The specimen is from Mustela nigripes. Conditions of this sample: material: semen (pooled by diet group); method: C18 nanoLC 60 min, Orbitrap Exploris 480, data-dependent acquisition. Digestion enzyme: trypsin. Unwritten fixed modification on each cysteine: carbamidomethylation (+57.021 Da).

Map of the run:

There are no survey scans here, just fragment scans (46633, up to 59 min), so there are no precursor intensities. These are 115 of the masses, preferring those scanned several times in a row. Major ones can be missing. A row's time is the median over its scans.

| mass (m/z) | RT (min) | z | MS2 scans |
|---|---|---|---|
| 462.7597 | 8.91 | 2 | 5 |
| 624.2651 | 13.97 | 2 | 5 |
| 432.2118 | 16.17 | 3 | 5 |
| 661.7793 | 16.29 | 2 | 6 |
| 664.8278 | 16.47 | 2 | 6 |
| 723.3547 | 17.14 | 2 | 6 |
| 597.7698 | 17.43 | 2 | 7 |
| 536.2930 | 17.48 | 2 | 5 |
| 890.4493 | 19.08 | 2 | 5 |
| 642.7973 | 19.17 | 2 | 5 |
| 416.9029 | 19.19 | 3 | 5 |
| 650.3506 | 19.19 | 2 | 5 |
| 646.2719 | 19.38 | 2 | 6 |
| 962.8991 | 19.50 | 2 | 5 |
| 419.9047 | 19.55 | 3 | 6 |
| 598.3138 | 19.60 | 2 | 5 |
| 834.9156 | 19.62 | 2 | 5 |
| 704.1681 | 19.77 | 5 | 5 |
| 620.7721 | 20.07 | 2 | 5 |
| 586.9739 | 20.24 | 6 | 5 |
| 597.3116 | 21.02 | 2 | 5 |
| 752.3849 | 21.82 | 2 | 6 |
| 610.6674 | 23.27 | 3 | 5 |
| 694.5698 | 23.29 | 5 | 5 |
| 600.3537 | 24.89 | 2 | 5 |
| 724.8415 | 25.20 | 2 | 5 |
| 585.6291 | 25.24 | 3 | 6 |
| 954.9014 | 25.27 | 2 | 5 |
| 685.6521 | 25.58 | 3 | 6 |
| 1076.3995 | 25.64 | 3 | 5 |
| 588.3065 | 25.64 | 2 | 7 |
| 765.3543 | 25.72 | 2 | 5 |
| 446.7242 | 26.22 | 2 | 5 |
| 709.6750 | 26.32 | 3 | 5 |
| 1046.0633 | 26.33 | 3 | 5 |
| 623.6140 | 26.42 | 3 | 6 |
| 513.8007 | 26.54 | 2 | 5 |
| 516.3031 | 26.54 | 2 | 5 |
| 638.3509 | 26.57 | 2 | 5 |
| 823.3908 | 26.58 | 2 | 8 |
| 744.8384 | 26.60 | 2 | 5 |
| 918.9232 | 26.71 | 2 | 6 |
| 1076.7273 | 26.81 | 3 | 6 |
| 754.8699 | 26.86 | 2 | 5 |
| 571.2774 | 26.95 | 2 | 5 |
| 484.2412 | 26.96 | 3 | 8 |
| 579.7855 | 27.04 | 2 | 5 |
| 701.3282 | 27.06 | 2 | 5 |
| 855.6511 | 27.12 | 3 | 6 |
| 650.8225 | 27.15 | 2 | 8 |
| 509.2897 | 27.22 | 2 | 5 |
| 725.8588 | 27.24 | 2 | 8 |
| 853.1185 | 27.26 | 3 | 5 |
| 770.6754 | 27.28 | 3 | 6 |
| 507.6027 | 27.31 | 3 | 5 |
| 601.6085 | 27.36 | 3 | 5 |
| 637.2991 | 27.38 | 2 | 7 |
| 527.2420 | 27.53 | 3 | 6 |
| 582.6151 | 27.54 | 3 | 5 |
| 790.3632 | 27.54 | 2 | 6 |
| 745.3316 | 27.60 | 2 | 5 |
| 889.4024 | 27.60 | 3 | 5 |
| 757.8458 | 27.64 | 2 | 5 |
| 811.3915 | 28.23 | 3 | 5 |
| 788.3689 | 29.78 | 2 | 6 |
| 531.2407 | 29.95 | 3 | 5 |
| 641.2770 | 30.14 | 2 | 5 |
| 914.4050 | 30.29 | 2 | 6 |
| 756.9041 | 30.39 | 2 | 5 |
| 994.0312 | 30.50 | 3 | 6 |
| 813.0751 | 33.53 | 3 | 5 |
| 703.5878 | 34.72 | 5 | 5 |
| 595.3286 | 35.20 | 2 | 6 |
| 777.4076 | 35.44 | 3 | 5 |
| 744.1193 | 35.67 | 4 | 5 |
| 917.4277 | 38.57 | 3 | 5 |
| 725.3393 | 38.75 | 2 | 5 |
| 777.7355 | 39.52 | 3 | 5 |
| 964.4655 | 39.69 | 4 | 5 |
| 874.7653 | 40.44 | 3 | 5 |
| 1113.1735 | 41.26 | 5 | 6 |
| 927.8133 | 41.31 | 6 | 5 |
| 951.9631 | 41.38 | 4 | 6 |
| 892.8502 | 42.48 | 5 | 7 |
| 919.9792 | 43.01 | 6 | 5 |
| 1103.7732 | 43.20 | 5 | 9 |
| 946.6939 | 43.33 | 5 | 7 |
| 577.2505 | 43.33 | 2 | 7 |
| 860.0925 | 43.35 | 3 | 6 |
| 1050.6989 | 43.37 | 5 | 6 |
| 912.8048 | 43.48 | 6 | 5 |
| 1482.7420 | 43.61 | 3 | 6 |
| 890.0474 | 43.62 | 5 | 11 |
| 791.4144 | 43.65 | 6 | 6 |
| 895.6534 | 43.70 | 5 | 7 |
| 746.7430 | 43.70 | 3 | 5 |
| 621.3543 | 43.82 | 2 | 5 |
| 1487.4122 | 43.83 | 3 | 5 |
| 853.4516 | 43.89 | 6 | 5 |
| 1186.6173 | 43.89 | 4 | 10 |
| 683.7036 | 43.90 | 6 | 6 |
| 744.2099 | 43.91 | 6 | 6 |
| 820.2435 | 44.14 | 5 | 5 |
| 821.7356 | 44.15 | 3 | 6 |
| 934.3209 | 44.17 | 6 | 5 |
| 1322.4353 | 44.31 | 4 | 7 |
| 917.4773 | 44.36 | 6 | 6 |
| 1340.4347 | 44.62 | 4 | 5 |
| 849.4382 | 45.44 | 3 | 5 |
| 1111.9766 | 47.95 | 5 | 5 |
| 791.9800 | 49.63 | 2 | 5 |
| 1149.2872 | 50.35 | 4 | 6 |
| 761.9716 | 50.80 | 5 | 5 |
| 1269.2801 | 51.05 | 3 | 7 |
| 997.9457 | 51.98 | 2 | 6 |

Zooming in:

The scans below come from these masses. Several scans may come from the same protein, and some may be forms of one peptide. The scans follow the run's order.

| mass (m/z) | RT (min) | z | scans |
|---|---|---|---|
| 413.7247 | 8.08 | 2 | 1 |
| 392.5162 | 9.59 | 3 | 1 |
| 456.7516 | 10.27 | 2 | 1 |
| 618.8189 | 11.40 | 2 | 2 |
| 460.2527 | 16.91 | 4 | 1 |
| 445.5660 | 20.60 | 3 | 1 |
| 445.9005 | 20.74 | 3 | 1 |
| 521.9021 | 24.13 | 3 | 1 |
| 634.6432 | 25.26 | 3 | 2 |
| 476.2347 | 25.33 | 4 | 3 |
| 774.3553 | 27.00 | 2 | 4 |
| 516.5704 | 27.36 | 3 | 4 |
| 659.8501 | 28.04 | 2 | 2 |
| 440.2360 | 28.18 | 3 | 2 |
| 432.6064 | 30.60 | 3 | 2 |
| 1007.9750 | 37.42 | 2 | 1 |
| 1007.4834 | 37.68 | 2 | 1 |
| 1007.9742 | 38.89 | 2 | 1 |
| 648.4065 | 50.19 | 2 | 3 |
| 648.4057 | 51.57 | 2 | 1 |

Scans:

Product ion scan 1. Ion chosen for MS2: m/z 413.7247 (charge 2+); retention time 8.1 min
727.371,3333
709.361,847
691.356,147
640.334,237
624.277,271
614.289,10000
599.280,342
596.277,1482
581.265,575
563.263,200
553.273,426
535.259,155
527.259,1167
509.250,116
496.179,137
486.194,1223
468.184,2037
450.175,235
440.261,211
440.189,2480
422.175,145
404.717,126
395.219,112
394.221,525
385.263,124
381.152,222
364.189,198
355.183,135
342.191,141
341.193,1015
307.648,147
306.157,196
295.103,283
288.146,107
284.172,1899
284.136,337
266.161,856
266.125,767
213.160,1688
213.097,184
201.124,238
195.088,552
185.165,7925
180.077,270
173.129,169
Candidates, best first: {"VLSDAGHK": "firm, 99%"}
Source protein: L-amino-acid oxidase (IL4I1, A0A8U0T237, Mustela putorius)
Fragment ions: internal-LS-CO (173.129), a2 (185.165), internal-GH (195.088), internal-LS (201.124), b2 (213.160), internal-AGH (266.125), y2-H2O (266.161), y2 (284.172), y6 2+ (307.648), y3 (341.193), y7-H2O 2+ (355.183), y7 2+ (364.189), internal-DAGH (381.152), y4-H2O (394.221), parent-H2O 2+ (404.717), y5-H2O (509.250), y5 (527.259), y6-H2O (596.277), y6 (614.289), y7-H2O (709.361), y7 (727.371)

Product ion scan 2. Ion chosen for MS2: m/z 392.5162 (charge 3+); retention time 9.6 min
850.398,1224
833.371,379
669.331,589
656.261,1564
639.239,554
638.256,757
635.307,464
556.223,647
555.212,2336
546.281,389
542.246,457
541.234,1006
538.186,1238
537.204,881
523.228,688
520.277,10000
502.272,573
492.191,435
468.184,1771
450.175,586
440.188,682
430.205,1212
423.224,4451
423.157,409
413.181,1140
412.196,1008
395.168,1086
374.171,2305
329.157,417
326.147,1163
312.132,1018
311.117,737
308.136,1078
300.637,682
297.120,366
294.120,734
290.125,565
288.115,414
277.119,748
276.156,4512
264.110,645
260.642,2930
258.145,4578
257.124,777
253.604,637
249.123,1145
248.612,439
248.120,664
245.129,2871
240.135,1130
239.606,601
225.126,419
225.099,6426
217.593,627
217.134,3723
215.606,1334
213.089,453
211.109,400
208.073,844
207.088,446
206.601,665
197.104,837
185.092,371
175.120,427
Candidates, best first: {"TSHSQDPFEK": "firm, 99%"}
Source protein: L-amino-acid oxidase (IL4I1, A0A8U0T237, Mustela putorius)
Fragment ions: internal-DP-CO (185.092), internal-SH-CO (197.104), internal-SH-H2O (207.088), internal-DP (213.089), internal-PF-CO (217.134), internal-SH (225.099), internal-PF (245.129), internal-FE-CO (249.123), y2-H2O (258.145), y4 2+ (260.642), y2 (276.156), internal-FE (277.119), internal-SHS-H2O (294.120), b3-H2O (308.136), internal-SHS (312.132), b3 (326.147), internal-PFE (374.171), b4-H2O (395.168), b4 (413.181), y3 (423.224), internal-SHSQ (440.188), internal-HSQD (468.184), y4-H2O (502.272), y4 (520.277), b5-H2O (523.228), b5 (541.234), y5 (635.307), b6-H2O (638.256), b6-NH3 (639.239), b6 (656.261), y7-NH3 (833.371), y7 (850.398)

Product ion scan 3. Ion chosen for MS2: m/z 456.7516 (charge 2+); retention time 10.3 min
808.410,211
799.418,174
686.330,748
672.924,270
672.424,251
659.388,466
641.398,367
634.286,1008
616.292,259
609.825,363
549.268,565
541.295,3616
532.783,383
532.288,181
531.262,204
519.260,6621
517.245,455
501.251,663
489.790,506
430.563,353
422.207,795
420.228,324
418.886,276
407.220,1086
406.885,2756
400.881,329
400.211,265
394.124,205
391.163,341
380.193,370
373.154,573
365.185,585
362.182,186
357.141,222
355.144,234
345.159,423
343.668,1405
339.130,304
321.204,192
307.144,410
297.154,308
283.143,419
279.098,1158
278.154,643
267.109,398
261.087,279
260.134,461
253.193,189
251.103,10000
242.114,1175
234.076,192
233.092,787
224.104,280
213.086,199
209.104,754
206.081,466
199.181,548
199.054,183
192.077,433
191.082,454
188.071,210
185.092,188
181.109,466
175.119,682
Candidates, best first: {"ILHELCK": "good, 90%"}
Source protein: L-amino-acid oxidase (IL4I1, A0A8U0T237, Mustela putorius)
Fragment ions: a2 (199.181), y2 (307.144), y5 2+ (343.668), y6 2+ (400.211), y3 (420.228), y4-H2O (531.262), y4 (549.268), y5 (686.330), y6 (799.418)

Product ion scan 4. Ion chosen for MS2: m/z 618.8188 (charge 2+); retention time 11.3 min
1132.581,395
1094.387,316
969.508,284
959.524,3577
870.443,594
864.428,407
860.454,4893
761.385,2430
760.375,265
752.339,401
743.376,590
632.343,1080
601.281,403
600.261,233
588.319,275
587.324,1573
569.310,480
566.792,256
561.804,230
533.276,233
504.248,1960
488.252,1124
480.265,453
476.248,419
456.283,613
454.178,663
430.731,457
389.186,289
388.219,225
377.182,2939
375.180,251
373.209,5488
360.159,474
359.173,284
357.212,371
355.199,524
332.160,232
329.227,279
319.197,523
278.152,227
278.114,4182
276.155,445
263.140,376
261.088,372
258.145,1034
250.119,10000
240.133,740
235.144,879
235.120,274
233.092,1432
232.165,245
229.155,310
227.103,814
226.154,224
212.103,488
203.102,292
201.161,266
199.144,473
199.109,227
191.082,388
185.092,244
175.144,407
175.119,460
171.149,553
Candidates, best first: {"NYVVEKMPEK": "firm, 99%"}
Source protein: L-amino-acid oxidase (IL4I1, A0A8U0T237, Mustela putorius)
Fragment ions: internal-VV-CO (171.149), internal-PE-CO (199.109), internal-VV (199.144), internal-PE (227.103), internal-YV-CO (235.144), a2 (250.119), y2-H2O (258.145), b2-NH3 (261.088), internal-YV (263.140), y2 (276.155), b2 (278.114), y3-H2O (355.199), internal-VEK (357.212), b3-H2O (359.173), b3-NH3 (360.159), y3 (373.209), b3 (377.182), internal-EKM (389.186), y7 2+ (430.731), internal-VVEK (456.283), b4 (476.248), y8 2+ (480.265), internal-VEKM (488.252), y4 (504.248), y5 (632.343), y6-H2O (743.376), y6 (761.385), y7 (860.454), b7 (864.428), y8 (959.524)

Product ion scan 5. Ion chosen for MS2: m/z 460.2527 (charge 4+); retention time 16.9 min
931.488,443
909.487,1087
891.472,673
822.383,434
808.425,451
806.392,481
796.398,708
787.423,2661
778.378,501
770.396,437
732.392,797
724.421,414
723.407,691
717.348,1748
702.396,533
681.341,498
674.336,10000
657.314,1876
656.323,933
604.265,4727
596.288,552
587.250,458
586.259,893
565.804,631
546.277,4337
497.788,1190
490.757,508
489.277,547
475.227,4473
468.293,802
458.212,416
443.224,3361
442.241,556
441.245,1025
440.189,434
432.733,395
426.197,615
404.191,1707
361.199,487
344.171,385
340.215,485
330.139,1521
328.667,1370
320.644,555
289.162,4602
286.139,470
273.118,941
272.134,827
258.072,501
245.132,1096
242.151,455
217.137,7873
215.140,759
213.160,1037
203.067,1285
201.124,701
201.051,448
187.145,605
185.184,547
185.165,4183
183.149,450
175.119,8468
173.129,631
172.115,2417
Candidates, best first: {"VLSDAGHKVTILEADNR": "good, 90%"}
Source protein: L-amino-acid oxidase (IL4I1, A0A8U0T237, Mustela putorius)
Fragment ions: y1 (175.119), a2 (185.165), b2 (213.160), y2-NH3 (272.134), y2 (289.162), y3 (404.191), y4 (475.227), y5-H2O (586.259), y5-NH3 (587.250), y5 (604.265), y6 (717.348), b8 (808.425), y8 (931.488)

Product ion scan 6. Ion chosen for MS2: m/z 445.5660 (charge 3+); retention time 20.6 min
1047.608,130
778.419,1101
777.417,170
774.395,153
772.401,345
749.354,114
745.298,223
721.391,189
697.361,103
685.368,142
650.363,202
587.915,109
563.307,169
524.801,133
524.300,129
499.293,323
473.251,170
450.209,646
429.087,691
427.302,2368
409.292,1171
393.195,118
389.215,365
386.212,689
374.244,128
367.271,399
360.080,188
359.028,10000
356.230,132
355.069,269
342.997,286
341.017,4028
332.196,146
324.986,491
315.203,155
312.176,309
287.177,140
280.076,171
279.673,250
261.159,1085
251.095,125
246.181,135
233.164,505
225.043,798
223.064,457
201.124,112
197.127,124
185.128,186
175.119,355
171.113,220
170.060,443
Candidates, best first: {"KTGWIGELGAM[Oxidation]R": "good, 90%"}
Source protein: L-amino-acid oxidase (IL4I1, A0A8U0T237, Mustela putorius)
Fragment ions: y1 (175.119), b3 (287.177), y3 (393.195), y4 (450.209), b4 (473.251), y5 (563.307), y7-CH4SO (685.368), y7 (749.354), b7 (772.401)

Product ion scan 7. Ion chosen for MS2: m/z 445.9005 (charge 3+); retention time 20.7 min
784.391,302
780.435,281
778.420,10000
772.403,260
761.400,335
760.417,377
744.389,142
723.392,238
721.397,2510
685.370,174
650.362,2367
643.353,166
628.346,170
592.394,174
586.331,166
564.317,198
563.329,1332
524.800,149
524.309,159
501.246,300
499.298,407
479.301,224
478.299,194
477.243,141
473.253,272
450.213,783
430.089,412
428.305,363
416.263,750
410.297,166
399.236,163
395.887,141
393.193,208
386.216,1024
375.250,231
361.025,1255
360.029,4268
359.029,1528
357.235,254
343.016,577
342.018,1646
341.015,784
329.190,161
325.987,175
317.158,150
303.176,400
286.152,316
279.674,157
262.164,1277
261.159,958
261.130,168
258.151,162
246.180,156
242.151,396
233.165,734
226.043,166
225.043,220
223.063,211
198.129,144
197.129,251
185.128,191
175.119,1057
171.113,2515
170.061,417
Candidates, best first: {"KTGWIGELGAM[Oxidation]R selected as M+1": "tentative, 55%"}
Source protein: L-amino-acid oxidase (IL4I1, A0A8U0T237, Mustela putorius), if the peptide is right
Fragment ions: y1 (175.119), y3-CH4SO (329.190), y4-CH4SO (386.216), y3 (393.193), y4 (450.213), b4 (473.253), y5-CH4SO (499.298), b5 (586.331), y6-CH4SO (628.346), b6 (643.353), b7 (772.403)

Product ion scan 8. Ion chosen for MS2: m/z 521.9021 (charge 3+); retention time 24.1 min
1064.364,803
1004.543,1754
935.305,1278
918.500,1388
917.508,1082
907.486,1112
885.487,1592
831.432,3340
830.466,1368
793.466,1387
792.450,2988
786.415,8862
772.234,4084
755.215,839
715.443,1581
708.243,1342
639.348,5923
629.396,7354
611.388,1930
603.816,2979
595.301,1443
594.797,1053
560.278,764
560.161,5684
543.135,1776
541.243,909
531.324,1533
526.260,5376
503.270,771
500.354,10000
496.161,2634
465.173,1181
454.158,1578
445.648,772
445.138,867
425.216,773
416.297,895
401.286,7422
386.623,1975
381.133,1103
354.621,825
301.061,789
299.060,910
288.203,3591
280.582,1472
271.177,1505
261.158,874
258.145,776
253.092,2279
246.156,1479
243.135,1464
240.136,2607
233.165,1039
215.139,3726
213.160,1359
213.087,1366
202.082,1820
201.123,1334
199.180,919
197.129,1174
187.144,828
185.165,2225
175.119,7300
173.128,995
Candidates, best first: {"CM[Oxidation]HDPDYEVLLR": "firm, 98%"}
Source protein: L-amino-acid oxidase (IL4I1, A0A8U0T237, Mustela putorius)
Fragment ions: y1 (175.119), internal-VL-CO (185.165), internal-DP (213.087), internal-VL (213.160), internal-HD (253.092), y2-NH3 (271.177), b4 2+ (280.582), y2 (288.203), b3-CH4SO (381.133), b6 2+ (386.623), y3 (401.286), b3 (445.138), internal-HDPD (465.173), b4-CH4SO (496.161), y4 (500.354), b4 (560.161), y9 2+ (560.278), y5-H2O (611.388), y5 (629.396), b6-CH4SO (708.243), b6 (772.234), y6 (792.450), y7 (907.486), b7 (935.305), y8 (1004.543), b8 (1064.364)
Likely interfering peptide: GTVFLTSYR (2+), giving b3 (258.145), y3 (425.216), y4 (526.260), y5 (639.348), y6 (786.415), y7 (885.487)

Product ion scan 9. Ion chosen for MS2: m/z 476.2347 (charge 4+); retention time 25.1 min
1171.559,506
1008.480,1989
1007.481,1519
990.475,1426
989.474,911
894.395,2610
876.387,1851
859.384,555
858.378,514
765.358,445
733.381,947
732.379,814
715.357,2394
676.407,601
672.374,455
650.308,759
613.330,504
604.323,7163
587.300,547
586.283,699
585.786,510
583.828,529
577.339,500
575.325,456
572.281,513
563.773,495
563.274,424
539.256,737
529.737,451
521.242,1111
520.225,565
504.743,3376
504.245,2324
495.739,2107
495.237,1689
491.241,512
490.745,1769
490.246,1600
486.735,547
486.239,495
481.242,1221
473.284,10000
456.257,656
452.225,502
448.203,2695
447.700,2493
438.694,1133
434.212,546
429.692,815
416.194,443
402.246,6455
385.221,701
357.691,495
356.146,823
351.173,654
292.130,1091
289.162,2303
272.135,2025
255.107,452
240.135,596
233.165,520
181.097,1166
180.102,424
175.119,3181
Candidates, best first: {"EKGHSPEEIYQMALNR": "firm, 99%"}
Source protein: L-amino-acid oxidase (IL4I1, A0A8U0T237, Mustela putorius)
Fragment ions: y1 (175.119), b2-H2O (240.135), y2-NH3 (272.135), y2 (289.162), internal-YQ (292.130), internal-PEE (356.146), y3-NH3 (385.221), y3 (402.246), b4-H2O (434.212), b8-H2O 2+ (438.694), b8 2+ (447.700), b8 2+ 13C (448.203), b4 (452.225), y4-NH3 (456.257), y4 (473.284), b9-H2O 2+ (495.237), b9-H2O 2+ 13C (495.739), b9 2+ (504.245), b5-H2O (521.242), b5 (539.256), y5-NH3 (587.300), y5 (604.323), y6-NH3 (715.357), y6 (732.379), b7 (765.358), b8-H2O (876.387), b8 (894.395), b9-H2O (989.474), b9 (1007.481)

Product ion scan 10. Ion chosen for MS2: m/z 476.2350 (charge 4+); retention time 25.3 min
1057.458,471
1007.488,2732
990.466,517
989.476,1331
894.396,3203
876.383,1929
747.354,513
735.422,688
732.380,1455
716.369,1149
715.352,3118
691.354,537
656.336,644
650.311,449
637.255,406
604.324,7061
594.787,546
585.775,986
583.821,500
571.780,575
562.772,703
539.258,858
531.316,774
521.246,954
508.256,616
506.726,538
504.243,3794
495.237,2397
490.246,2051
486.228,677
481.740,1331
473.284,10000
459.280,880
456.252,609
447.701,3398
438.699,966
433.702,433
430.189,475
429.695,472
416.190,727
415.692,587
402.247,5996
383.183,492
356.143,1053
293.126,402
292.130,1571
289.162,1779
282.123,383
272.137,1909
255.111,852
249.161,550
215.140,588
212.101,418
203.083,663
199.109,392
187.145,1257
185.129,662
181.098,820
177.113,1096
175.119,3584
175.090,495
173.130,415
Same precursor as scan 9 and at about the same time. Recurring here: that scan's b9, b9 2+, y1, y2, y3, y4, y5 and y6.
Candidates, best first: {"EKGHSPEEIYQMALNR": "firm, 99%"}
Source protein: L-amino-acid oxidase (IL4I1, A0A8U0T237, Mustela putorius)
Fragment ions: internal-MA-CO (175.090), y1 (175.119), internal-AL (185.129), internal-MA (203.083), y2-NH3 (272.137), y2 (289.162), internal-YQ (292.130), internal-PEE (356.143), b7 2+ (383.183), y3 (402.247), b8-H2O 2+ (438.699), b8 2+ (447.701), y4-NH3 (456.252), y4 (473.284), b9-H2O 2+ (495.237), b9 2+ (504.243), b5-H2O (521.246), b5 (539.258), b10 2+ (585.775), y5 (604.324), y6-NH3 (715.352), y6 (732.380), b8-H2O (876.383), b8 (894.396), b9-H2O (989.476), b9 (1007.488)

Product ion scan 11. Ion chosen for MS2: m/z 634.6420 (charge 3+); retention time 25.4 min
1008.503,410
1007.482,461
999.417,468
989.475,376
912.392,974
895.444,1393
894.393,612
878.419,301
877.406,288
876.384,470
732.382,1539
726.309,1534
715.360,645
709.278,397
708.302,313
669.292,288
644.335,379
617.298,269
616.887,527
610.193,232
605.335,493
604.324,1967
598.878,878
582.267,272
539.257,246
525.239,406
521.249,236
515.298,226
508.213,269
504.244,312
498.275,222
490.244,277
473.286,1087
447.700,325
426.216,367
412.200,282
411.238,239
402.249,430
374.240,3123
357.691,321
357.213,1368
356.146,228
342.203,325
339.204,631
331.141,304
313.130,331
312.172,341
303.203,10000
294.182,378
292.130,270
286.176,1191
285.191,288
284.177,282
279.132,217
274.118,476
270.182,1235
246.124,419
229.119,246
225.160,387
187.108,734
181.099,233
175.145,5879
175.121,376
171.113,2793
The same neutral mass as scan 9, in a different charge state and at about the same time. The peaks in common include that scan's b8 2+, b9, b9 2+, y1, y3, y4, y5 and y6.
Candidates, best first: {"EKGHSPEEIYQMALNR": "firm, 99%"}
Source protein: L-amino-acid oxidase (IL4I1, A0A8U0T237, Mustela putorius)
Fragment ions: y1 (175.121), internal-QMA (331.141), internal-PEE (356.146), y3 (402.249), b8 2+ (447.700), y4 (473.286), b9 2+ (504.244), b5-H2O (521.249), b5 (539.257), y5 (604.324), y6-NH3 (715.360), y6 (732.382), b8-H2O (876.384), y7-NH3 (878.419), b8 (894.393), y7 (895.444), b9-H2O (989.475), b9 (1007.482)

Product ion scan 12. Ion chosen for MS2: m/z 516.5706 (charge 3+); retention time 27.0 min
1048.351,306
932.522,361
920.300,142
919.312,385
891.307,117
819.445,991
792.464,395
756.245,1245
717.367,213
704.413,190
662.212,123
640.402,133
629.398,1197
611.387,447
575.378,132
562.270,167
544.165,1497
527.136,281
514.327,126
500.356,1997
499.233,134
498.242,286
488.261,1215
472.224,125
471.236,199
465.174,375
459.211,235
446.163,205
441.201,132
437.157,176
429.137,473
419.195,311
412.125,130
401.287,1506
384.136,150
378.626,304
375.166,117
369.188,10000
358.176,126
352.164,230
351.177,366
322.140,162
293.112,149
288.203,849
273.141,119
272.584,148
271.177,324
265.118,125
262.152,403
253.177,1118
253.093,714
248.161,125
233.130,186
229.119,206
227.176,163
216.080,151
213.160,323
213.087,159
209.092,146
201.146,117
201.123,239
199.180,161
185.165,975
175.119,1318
Against scan 8, the neutral mass is about 15.99 Da lighter. Shared peaks include that scan's y1, y2, y3, y4, y5 and y6. Moved by the same mass, divided by the ion's charge: scan 8's b3 to 429.137, b4 to 544.165, b4 2+ to 272.584, b6 to 756.245, b6 2+ to 378.626.
Candidates, best first: {"CMHDPDYEVLLR": "firm, 99%"}
Source protein: L-amino-acid oxidase (IL4I1, A0A8U0T237, Mustela putorius)
Fragment ions: y1 (175.119), y3 2+ (201.146), y2-NH3 (271.177), b4 2+ (272.584), y2 (288.203), b6 2+ (378.626), internal-MHD (384.136), y3 (401.287), b3 (429.137), internal-HDPD (465.174), y4 (500.356), b4 (544.165), y5-H2O (611.387), y5 (629.398), b6 (756.245), y6 (792.464), a7 (891.307), b7 (919.312), b8 (1048.351)

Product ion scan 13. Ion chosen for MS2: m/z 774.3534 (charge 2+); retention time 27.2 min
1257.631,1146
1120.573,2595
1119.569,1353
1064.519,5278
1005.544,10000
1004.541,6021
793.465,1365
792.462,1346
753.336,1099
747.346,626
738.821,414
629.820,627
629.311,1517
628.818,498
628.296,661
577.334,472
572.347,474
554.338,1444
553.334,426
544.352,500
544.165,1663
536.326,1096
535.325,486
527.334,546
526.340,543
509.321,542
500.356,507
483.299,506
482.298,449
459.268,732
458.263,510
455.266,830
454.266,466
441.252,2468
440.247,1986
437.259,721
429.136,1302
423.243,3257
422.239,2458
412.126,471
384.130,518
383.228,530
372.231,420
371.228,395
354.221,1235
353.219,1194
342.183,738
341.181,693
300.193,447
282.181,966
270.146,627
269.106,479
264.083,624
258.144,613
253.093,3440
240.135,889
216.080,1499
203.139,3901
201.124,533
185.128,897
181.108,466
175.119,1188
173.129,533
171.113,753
Same neutral mass as scan 12, at another charge and at about the same time. The peaks in common include scan 12's b3, b4, y1, y4 and y6.
Candidates, best first: {"CMHDPDYEVLLR": "firm, 99%"}
Source protein: L-amino-acid oxidase (IL4I1, A0A8U0T237, Mustela putorius)
Fragment ions: y1 (175.119), a2 (264.083), b3 (429.136), y4 (500.356), b4 (544.165), y10 2+ (628.818), y6 (792.462), y6 13C (793.465), y8 (1004.541), y9 (1119.569)

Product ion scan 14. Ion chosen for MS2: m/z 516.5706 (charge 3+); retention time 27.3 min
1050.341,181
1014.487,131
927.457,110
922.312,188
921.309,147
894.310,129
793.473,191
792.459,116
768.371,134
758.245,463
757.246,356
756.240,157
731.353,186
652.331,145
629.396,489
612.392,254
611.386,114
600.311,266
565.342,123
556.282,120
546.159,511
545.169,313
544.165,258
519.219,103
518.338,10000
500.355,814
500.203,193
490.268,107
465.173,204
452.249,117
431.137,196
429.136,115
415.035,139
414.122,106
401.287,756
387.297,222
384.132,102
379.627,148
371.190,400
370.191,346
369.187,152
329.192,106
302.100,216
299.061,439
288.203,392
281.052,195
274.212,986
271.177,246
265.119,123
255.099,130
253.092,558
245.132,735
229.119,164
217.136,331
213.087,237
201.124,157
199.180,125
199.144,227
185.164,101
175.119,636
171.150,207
The same precursor as scan 12 and at about the same time. Recurring here: that scan's b4, b6, y1, y2, y3, y4, y5 and y6.
Candidates, best first: {"CMHDPDYEVLLR": "firm, 99%"}
Source protein: L-amino-acid oxidase (IL4I1, A0A8U0T237, Mustela putorius)
Fragment ions: y1 (175.119), y2-NH3 (271.177), y2 (288.203), y3 (401.287), b3 (429.136), y4 (500.355), b4 (544.165), y5-H2O (611.386), y5 (629.396), b6 (756.240), y6 (792.459)

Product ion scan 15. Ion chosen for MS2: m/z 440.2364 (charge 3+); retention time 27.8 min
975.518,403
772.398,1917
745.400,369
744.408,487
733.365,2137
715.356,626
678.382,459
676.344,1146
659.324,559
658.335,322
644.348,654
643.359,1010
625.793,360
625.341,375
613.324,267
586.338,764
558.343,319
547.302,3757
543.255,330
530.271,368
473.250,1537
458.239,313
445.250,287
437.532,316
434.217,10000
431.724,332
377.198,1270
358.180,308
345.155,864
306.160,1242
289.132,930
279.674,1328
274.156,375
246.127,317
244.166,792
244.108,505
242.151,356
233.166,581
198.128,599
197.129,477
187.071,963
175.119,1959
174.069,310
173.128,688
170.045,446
Compared with scan 6, the neutral mass is about 15.99 Da lighter. Shared peaks include scan 6's b4, b7 and y1. Moved by the same mass: that scan's y3 to 377.198, y4 to 434.217, y7 to 733.365.
Candidates, best first: {"KTGWIGELGAMR": "firm, 99%"}
Source protein: L-amino-acid oxidase (IL4I1, A0A8U0T237, Mustela putorius)
Fragment ions: y1 (175.119), internal-GE (187.071), internal-LGA (242.151), internal-GW (244.108), y5 2+ (274.156), y2-NH3 (289.132), y2 (306.160), internal-TGW (345.155), y7-H2O 2+ (358.180), y3 (377.198), y4 (434.217), internal-TGWI (458.239), b4 (473.250), y5-NH3 (530.271), y5 (547.302), a5 (558.343), b5 (586.338), b6-H2O (625.341), b6 (643.359), y6-H2O (658.335), y6-NH3 (659.324), y6 (676.344), y7-H2O (715.356), y7 (733.365), a7 (744.408), b7 (772.398)

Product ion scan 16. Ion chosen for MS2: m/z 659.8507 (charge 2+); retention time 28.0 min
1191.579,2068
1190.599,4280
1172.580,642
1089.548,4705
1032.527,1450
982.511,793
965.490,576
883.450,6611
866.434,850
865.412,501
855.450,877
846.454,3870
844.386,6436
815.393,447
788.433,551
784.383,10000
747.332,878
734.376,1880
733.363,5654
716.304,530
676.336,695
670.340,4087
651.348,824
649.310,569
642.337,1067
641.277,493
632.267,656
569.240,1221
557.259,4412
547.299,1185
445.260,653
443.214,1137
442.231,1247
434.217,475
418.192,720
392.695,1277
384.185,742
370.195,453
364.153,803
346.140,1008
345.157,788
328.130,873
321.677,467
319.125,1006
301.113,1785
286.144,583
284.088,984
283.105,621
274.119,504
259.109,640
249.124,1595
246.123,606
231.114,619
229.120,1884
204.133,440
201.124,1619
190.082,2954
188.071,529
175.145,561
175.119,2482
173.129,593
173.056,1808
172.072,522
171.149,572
Same neutral mass as scan 15, in a different charge state and at about the same time. Shared peaks include scan 15's y1, y4, y5, y6 and y7.
Candidates, best first: {"KTGWIGELGAMR": "firm, 99%"}
Source protein: L-amino-acid oxidase (IL4I1, A0A8U0T237, Mustela putorius)
Fragment ions: y1 (175.119), internal-TGW (345.157), y4 (434.217), y5 (547.299), y6 (676.336), y7 (733.363), y8 (846.454), y9 (1032.527), y10 (1089.548), y11-H2O (1172.580), y11 (1190.599)

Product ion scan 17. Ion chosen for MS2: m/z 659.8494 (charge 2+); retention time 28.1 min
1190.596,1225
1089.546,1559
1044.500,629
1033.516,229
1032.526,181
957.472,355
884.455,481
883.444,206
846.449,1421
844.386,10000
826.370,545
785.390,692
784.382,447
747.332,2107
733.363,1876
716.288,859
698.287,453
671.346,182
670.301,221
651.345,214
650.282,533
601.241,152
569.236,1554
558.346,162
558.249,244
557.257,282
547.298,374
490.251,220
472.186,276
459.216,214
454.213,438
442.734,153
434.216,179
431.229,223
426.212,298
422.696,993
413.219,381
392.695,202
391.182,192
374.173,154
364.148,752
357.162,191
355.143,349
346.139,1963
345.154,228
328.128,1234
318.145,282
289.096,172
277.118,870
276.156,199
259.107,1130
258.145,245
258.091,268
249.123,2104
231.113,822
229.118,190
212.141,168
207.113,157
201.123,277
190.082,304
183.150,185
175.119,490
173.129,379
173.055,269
Same precursor as scan 16 and at about the same time. Shared peaks include scan 16's y1, y4, y5, y7, y8, y9, y10 and y11.
Candidates, best first: {"KTGWIGELGAMR": "firm, 99%"}
Source protein: L-amino-acid oxidase (IL4I1, A0A8U0T237, Mustela putorius)
Fragment ions: y1 (175.119), b2-H2O (212.141), y4 (434.216), y5 (547.298), y7 (733.363), y8 (846.449), y9 (1032.526), y10 (1089.546), y11 (1190.596)
Likely interfering peptide: EFSLPPCVDEK (2+), giving y2 (276.156), b2 (277.118), b3 (364.148), y3 (391.182), y4 (490.251), y5 (650.282), y6 (747.332), y7 (844.386), y8 (957.472), y9 (1044.500)

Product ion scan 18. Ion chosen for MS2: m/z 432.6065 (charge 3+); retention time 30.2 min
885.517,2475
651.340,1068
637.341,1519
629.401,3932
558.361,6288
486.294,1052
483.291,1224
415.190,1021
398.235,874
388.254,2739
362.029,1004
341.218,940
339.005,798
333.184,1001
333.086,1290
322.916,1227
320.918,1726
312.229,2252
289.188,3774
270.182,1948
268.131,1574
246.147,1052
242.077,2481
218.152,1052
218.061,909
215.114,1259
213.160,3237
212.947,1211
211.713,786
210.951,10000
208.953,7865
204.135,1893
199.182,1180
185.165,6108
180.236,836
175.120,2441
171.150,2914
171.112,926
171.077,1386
Candidates, best first: {"VIVVGAGAAGLVAAK": "firm, 99%"}
Source protein: L-amino-acid oxidase (IL4I1, A0A8U0T237, Mustela putorius)
Fragment ions: a2 (185.165), b2 (213.160), y2 (218.152), internal-GLV (270.182), y3 (289.188), b3 (312.229), internal-AGLV (341.218), y4 (388.254), y6 (558.361), y7 (629.401), y11 (885.517)

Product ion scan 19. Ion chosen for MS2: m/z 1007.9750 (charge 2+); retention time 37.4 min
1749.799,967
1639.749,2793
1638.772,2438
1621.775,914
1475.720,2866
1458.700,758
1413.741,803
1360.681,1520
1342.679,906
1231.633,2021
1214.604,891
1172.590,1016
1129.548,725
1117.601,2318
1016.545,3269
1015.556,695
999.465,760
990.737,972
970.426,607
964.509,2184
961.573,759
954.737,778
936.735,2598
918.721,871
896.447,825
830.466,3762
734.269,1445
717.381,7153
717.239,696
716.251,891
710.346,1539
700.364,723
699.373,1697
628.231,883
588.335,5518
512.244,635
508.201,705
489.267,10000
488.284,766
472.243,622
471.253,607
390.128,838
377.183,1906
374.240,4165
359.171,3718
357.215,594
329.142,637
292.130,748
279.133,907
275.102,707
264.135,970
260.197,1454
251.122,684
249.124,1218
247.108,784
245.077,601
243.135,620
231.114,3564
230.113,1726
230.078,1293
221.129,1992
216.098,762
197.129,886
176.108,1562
Candidates, best first: {"FTQYDENTWIEVN[Deamidated]NLK": "good, 95%"}
Source protein: L-amino-acid oxidase (IL4I1, A0A8U0T237, Mustela putorius)
Fragment ions: internal-NT (216.098), a2 (221.129), internal-N[Deamidated]N (230.078), internal-TQ (230.113), b2-H2O (231.114), internal-IE (243.135), internal-DE (245.077), b2 (249.124), y2 (260.197), internal-QY-CO (264.135), internal-QY (292.130), y3-NH3 (357.215), b3-H2O (359.171), y3 (374.240), b3 (377.183), y4-NH3 (472.243), y4 (489.267), internal-TQYD (508.201), y5 (588.335), y6-H2O (699.373), y6-NH3 (700.364), y6 (717.381), y7 (830.466), parent-NH3 2+ (999.465), y8 (1016.545), y9 (1117.601), y10-NH3 (1214.604), y10 (1231.633), y11-H2O (1342.679), y11 (1360.681), y12-NH3 (1458.700), y12 (1475.720), y13 (1638.772), y14-NH3 (1749.799)

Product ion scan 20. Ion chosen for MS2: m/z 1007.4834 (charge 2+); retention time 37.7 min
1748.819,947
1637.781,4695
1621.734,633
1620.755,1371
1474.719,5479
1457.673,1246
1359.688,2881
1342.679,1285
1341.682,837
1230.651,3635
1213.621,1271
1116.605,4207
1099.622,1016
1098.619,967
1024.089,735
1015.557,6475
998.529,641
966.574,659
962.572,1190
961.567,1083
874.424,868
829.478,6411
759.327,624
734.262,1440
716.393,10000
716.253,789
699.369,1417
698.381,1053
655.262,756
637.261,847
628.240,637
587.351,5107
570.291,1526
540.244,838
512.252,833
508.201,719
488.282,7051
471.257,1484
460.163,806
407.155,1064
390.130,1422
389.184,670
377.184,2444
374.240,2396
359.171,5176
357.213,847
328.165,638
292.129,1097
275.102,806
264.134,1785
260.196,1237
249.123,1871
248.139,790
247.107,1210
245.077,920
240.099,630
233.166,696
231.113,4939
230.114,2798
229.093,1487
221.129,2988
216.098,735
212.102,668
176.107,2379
Relative to scan 19, the neutral mass is about 0.98 Da lighter. The peaks in common include that scan's b2, b3, y2 and y3. Shifted by that mass: that scan's y4 to 488.282, y5 to 587.351, y6 to 716.393, y7 to 829.478, y8 to 1015.557.
Candidates, best first: {"FTQYDENTWIEVNNLK": "firm, 99%"}
Source protein: L-amino-acid oxidase (IL4I1, A0A8U0T237, Mustela putorius)
Fragment ions: internal-TQ-H2O (212.102), internal-NT (216.098), a2 (221.129), internal-NN (229.093), internal-TQ (230.114), b2-H2O (231.113), internal-DE (245.077), b2 (249.123), y2 (260.196), internal-QY-CO (264.134), internal-QY (292.129), y3-NH3 (357.213), b3-H2O (359.171), y3 (374.240), b3 (377.184), internal-QYD (407.155), y4-NH3 (471.257), y4 (488.282), internal-TQYD (508.201), a4 (512.252), b4 (540.244), y5 (587.351), b5-H2O (637.261), y6-H2O (698.381), y6-NH3 (699.369), y6 (716.393), y7 (829.478), y14-H2O 2+ (874.424), y8-NH3 (998.529), y8 (1015.557), y9 (1116.605), y10-NH3 (1213.621), y10 (1230.651), y11-H2O (1341.682), y11-H2O 13C (1342.679), y11 (1359.688), y12 (1474.719), y13-NH3 (1620.755), y13 (1637.781), y14-NH3 (1748.819)

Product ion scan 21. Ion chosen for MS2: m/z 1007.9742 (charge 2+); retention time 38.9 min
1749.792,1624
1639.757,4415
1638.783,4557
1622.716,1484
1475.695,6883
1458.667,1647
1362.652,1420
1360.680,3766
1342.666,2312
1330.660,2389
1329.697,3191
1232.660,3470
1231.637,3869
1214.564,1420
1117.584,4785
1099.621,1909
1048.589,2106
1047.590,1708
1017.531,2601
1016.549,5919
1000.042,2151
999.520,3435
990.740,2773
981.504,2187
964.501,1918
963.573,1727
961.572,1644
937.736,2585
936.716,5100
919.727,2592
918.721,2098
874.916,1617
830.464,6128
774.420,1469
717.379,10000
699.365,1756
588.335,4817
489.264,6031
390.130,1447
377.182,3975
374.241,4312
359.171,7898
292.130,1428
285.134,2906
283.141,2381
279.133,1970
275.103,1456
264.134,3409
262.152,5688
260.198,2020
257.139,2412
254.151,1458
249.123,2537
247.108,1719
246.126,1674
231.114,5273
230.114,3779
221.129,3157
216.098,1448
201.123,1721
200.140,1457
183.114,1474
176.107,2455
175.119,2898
Same precursor as scan 19. Shared peaks include scan 19's y6, y7, y8, y9, y10, y11, y12 and y13.
Candidates, best first: {"FTQYDENTWIEVN[Deamidated]NLK": "good, 95%"}
Source protein: L-amino-acid oxidase (IL4I1, A0A8U0T237, Mustela putorius)
Fragment ions: internal-NT (216.098), a2 (221.129), internal-TQ (230.114), b2-H2O (231.114), b2 (249.123), y2 (260.198), internal-QY-CO (264.134), internal-QY (292.130), b3-H2O (359.171), y3 (374.241), b3 (377.182), y4 (489.264), y5 (588.335), y6-H2O (699.365), y6 (717.379), y7 (830.464), y14-H2O 2+ (874.916), y8-NH3 (999.520), y8 (1016.549), y9 (1117.584), y10 (1231.637), y11-H2O (1342.666), y11 (1360.680), y12-NH3 (1458.667), y12 (1475.695), y13 (1638.783), y14-NH3 (1749.792)

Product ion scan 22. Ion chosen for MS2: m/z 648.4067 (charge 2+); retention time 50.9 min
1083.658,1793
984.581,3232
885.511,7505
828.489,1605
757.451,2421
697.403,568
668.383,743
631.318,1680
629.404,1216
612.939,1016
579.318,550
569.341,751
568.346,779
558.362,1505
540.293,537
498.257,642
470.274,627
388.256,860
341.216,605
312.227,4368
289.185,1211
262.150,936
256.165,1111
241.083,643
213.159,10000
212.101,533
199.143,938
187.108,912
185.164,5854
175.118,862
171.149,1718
The same neutral mass as scan 18, in a different charge state, but 21 min later. Recurring here: that scan's b2, b3, y3, y4, y6, y7 and y11.
Candidates, best first: {"VIVVGAGAAGLVAAK": "firm, 99%"}
Source protein: L-amino-acid oxidase (IL4I1, A0A8U0T237, Mustela putorius)
Fragment ions: internal-VV-CO (171.149), a2 (185.164), internal-VV (199.143), b2 (213.159), internal-VVG (256.165), y3 (289.185), b3 (312.227), internal-AGLV (341.216), y4 (388.256), y6 (558.362), y7 (629.404), y9 (757.451), y10 (828.489), y11 (885.511), y12 (984.581), y13 (1083.658)

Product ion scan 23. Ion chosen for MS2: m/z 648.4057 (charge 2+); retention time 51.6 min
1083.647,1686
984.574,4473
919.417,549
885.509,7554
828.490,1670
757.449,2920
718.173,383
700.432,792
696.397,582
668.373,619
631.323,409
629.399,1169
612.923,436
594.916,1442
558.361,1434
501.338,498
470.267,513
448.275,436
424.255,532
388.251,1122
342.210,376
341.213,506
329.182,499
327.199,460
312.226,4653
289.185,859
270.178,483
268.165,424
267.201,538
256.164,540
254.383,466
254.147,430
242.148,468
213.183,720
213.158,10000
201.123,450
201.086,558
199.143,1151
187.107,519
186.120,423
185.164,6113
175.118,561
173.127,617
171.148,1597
The same neutral mass as scan 18, at another charge, but 21 min later. Recurring here: scan 18's b2, b3, y3, y4, y6, y7 and y11.
Candidates, best first: {"VIVVGAGAAGLVAAK": "firm, 99%"}
Source protein: L-amino-acid oxidase (IL4I1, A0A8U0T237, Mustela putorius)
Fragment ions: internal-VV-CO (171.148), a2 (185.164), internal-VV (199.143), y2-NH3 (201.123), b2 (213.158), internal-AGL (242.148), internal-VVG (256.164), internal-GLV (270.178), y3 (289.185), b3 (312.226), internal-VVGA (327.199), y8-NH3 2+ (342.210), y4 (388.251), y5 (501.338), y6 (558.361), y7 (629.399), y8 (700.432), y9 (757.449), y10 (828.490), y11 (885.509), y12 (984.574), y13 (1083.647)

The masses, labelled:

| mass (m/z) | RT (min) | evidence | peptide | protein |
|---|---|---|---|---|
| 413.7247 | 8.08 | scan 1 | VLSDAGHK | IL4I1 |
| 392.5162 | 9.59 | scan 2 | TSHSQDPFEK | IL4I1 |
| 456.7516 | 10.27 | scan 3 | ILHELCK | IL4I1 |
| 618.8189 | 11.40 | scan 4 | NYVVEKMPEK | IL4I1 |
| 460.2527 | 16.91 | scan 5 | VLSDAGHKVTILEADNR | IL4I1 |
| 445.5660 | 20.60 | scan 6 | KTGWIGELGAM[Oxidation]R | IL4I1 |
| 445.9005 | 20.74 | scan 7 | KTGWIGELGAM[Oxidation]R selected as M+1 (uncertain) | IL4I1, if the peptide is right |
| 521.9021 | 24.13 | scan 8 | CM[Oxidation]HDPDYEVLLR | IL4I1 |
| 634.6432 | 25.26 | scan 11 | EKGHSPEEIYQMALNR | IL4I1 |
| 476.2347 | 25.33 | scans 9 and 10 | EKGHSPEEIYQMALNR | IL4I1 |
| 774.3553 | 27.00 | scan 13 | CMHDPDYEVLLR | IL4I1 |
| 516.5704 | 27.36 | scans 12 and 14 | CMHDPDYEVLLR | IL4I1 |
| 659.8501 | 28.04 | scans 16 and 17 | KTGWIGELGAMR | IL4I1 |
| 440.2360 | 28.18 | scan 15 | KTGWIGELGAMR | IL4I1 |
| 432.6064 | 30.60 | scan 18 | VIVVGAGAAGLVAAK | IL4I1 |
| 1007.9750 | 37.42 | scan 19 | FTQYDENTWIEVN[Deamidated]NLK | IL4I1 |
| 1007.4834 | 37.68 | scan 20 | FTQYDENTWIEVNNLK | IL4I1 |
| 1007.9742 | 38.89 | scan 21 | FTQYDENTWIEVN[Deamidated]NLK | IL4I1 |
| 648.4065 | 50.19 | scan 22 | VIVVGAGAAGLVAAK | IL4I1 |
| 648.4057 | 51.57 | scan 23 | VIVVGAGAAGLVAAK | IL4I1 |

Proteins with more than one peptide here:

- Scans 1, 2, 3, 4, 5, 6, 8, 9, 10, 11, 12, 13, 14, 15, 16, 17, 18, 19, 20, 21, 22 and 23: 10 peptides of L-amino-acid oxidase (IL4I1, A0A8U0T237, Mustela putorius). These scans cover residues 34-55, 70-101, 113-124, 131-137, 146-161, 164-173 and 182-197 of its 572 residues. Scan 7 may belong here too.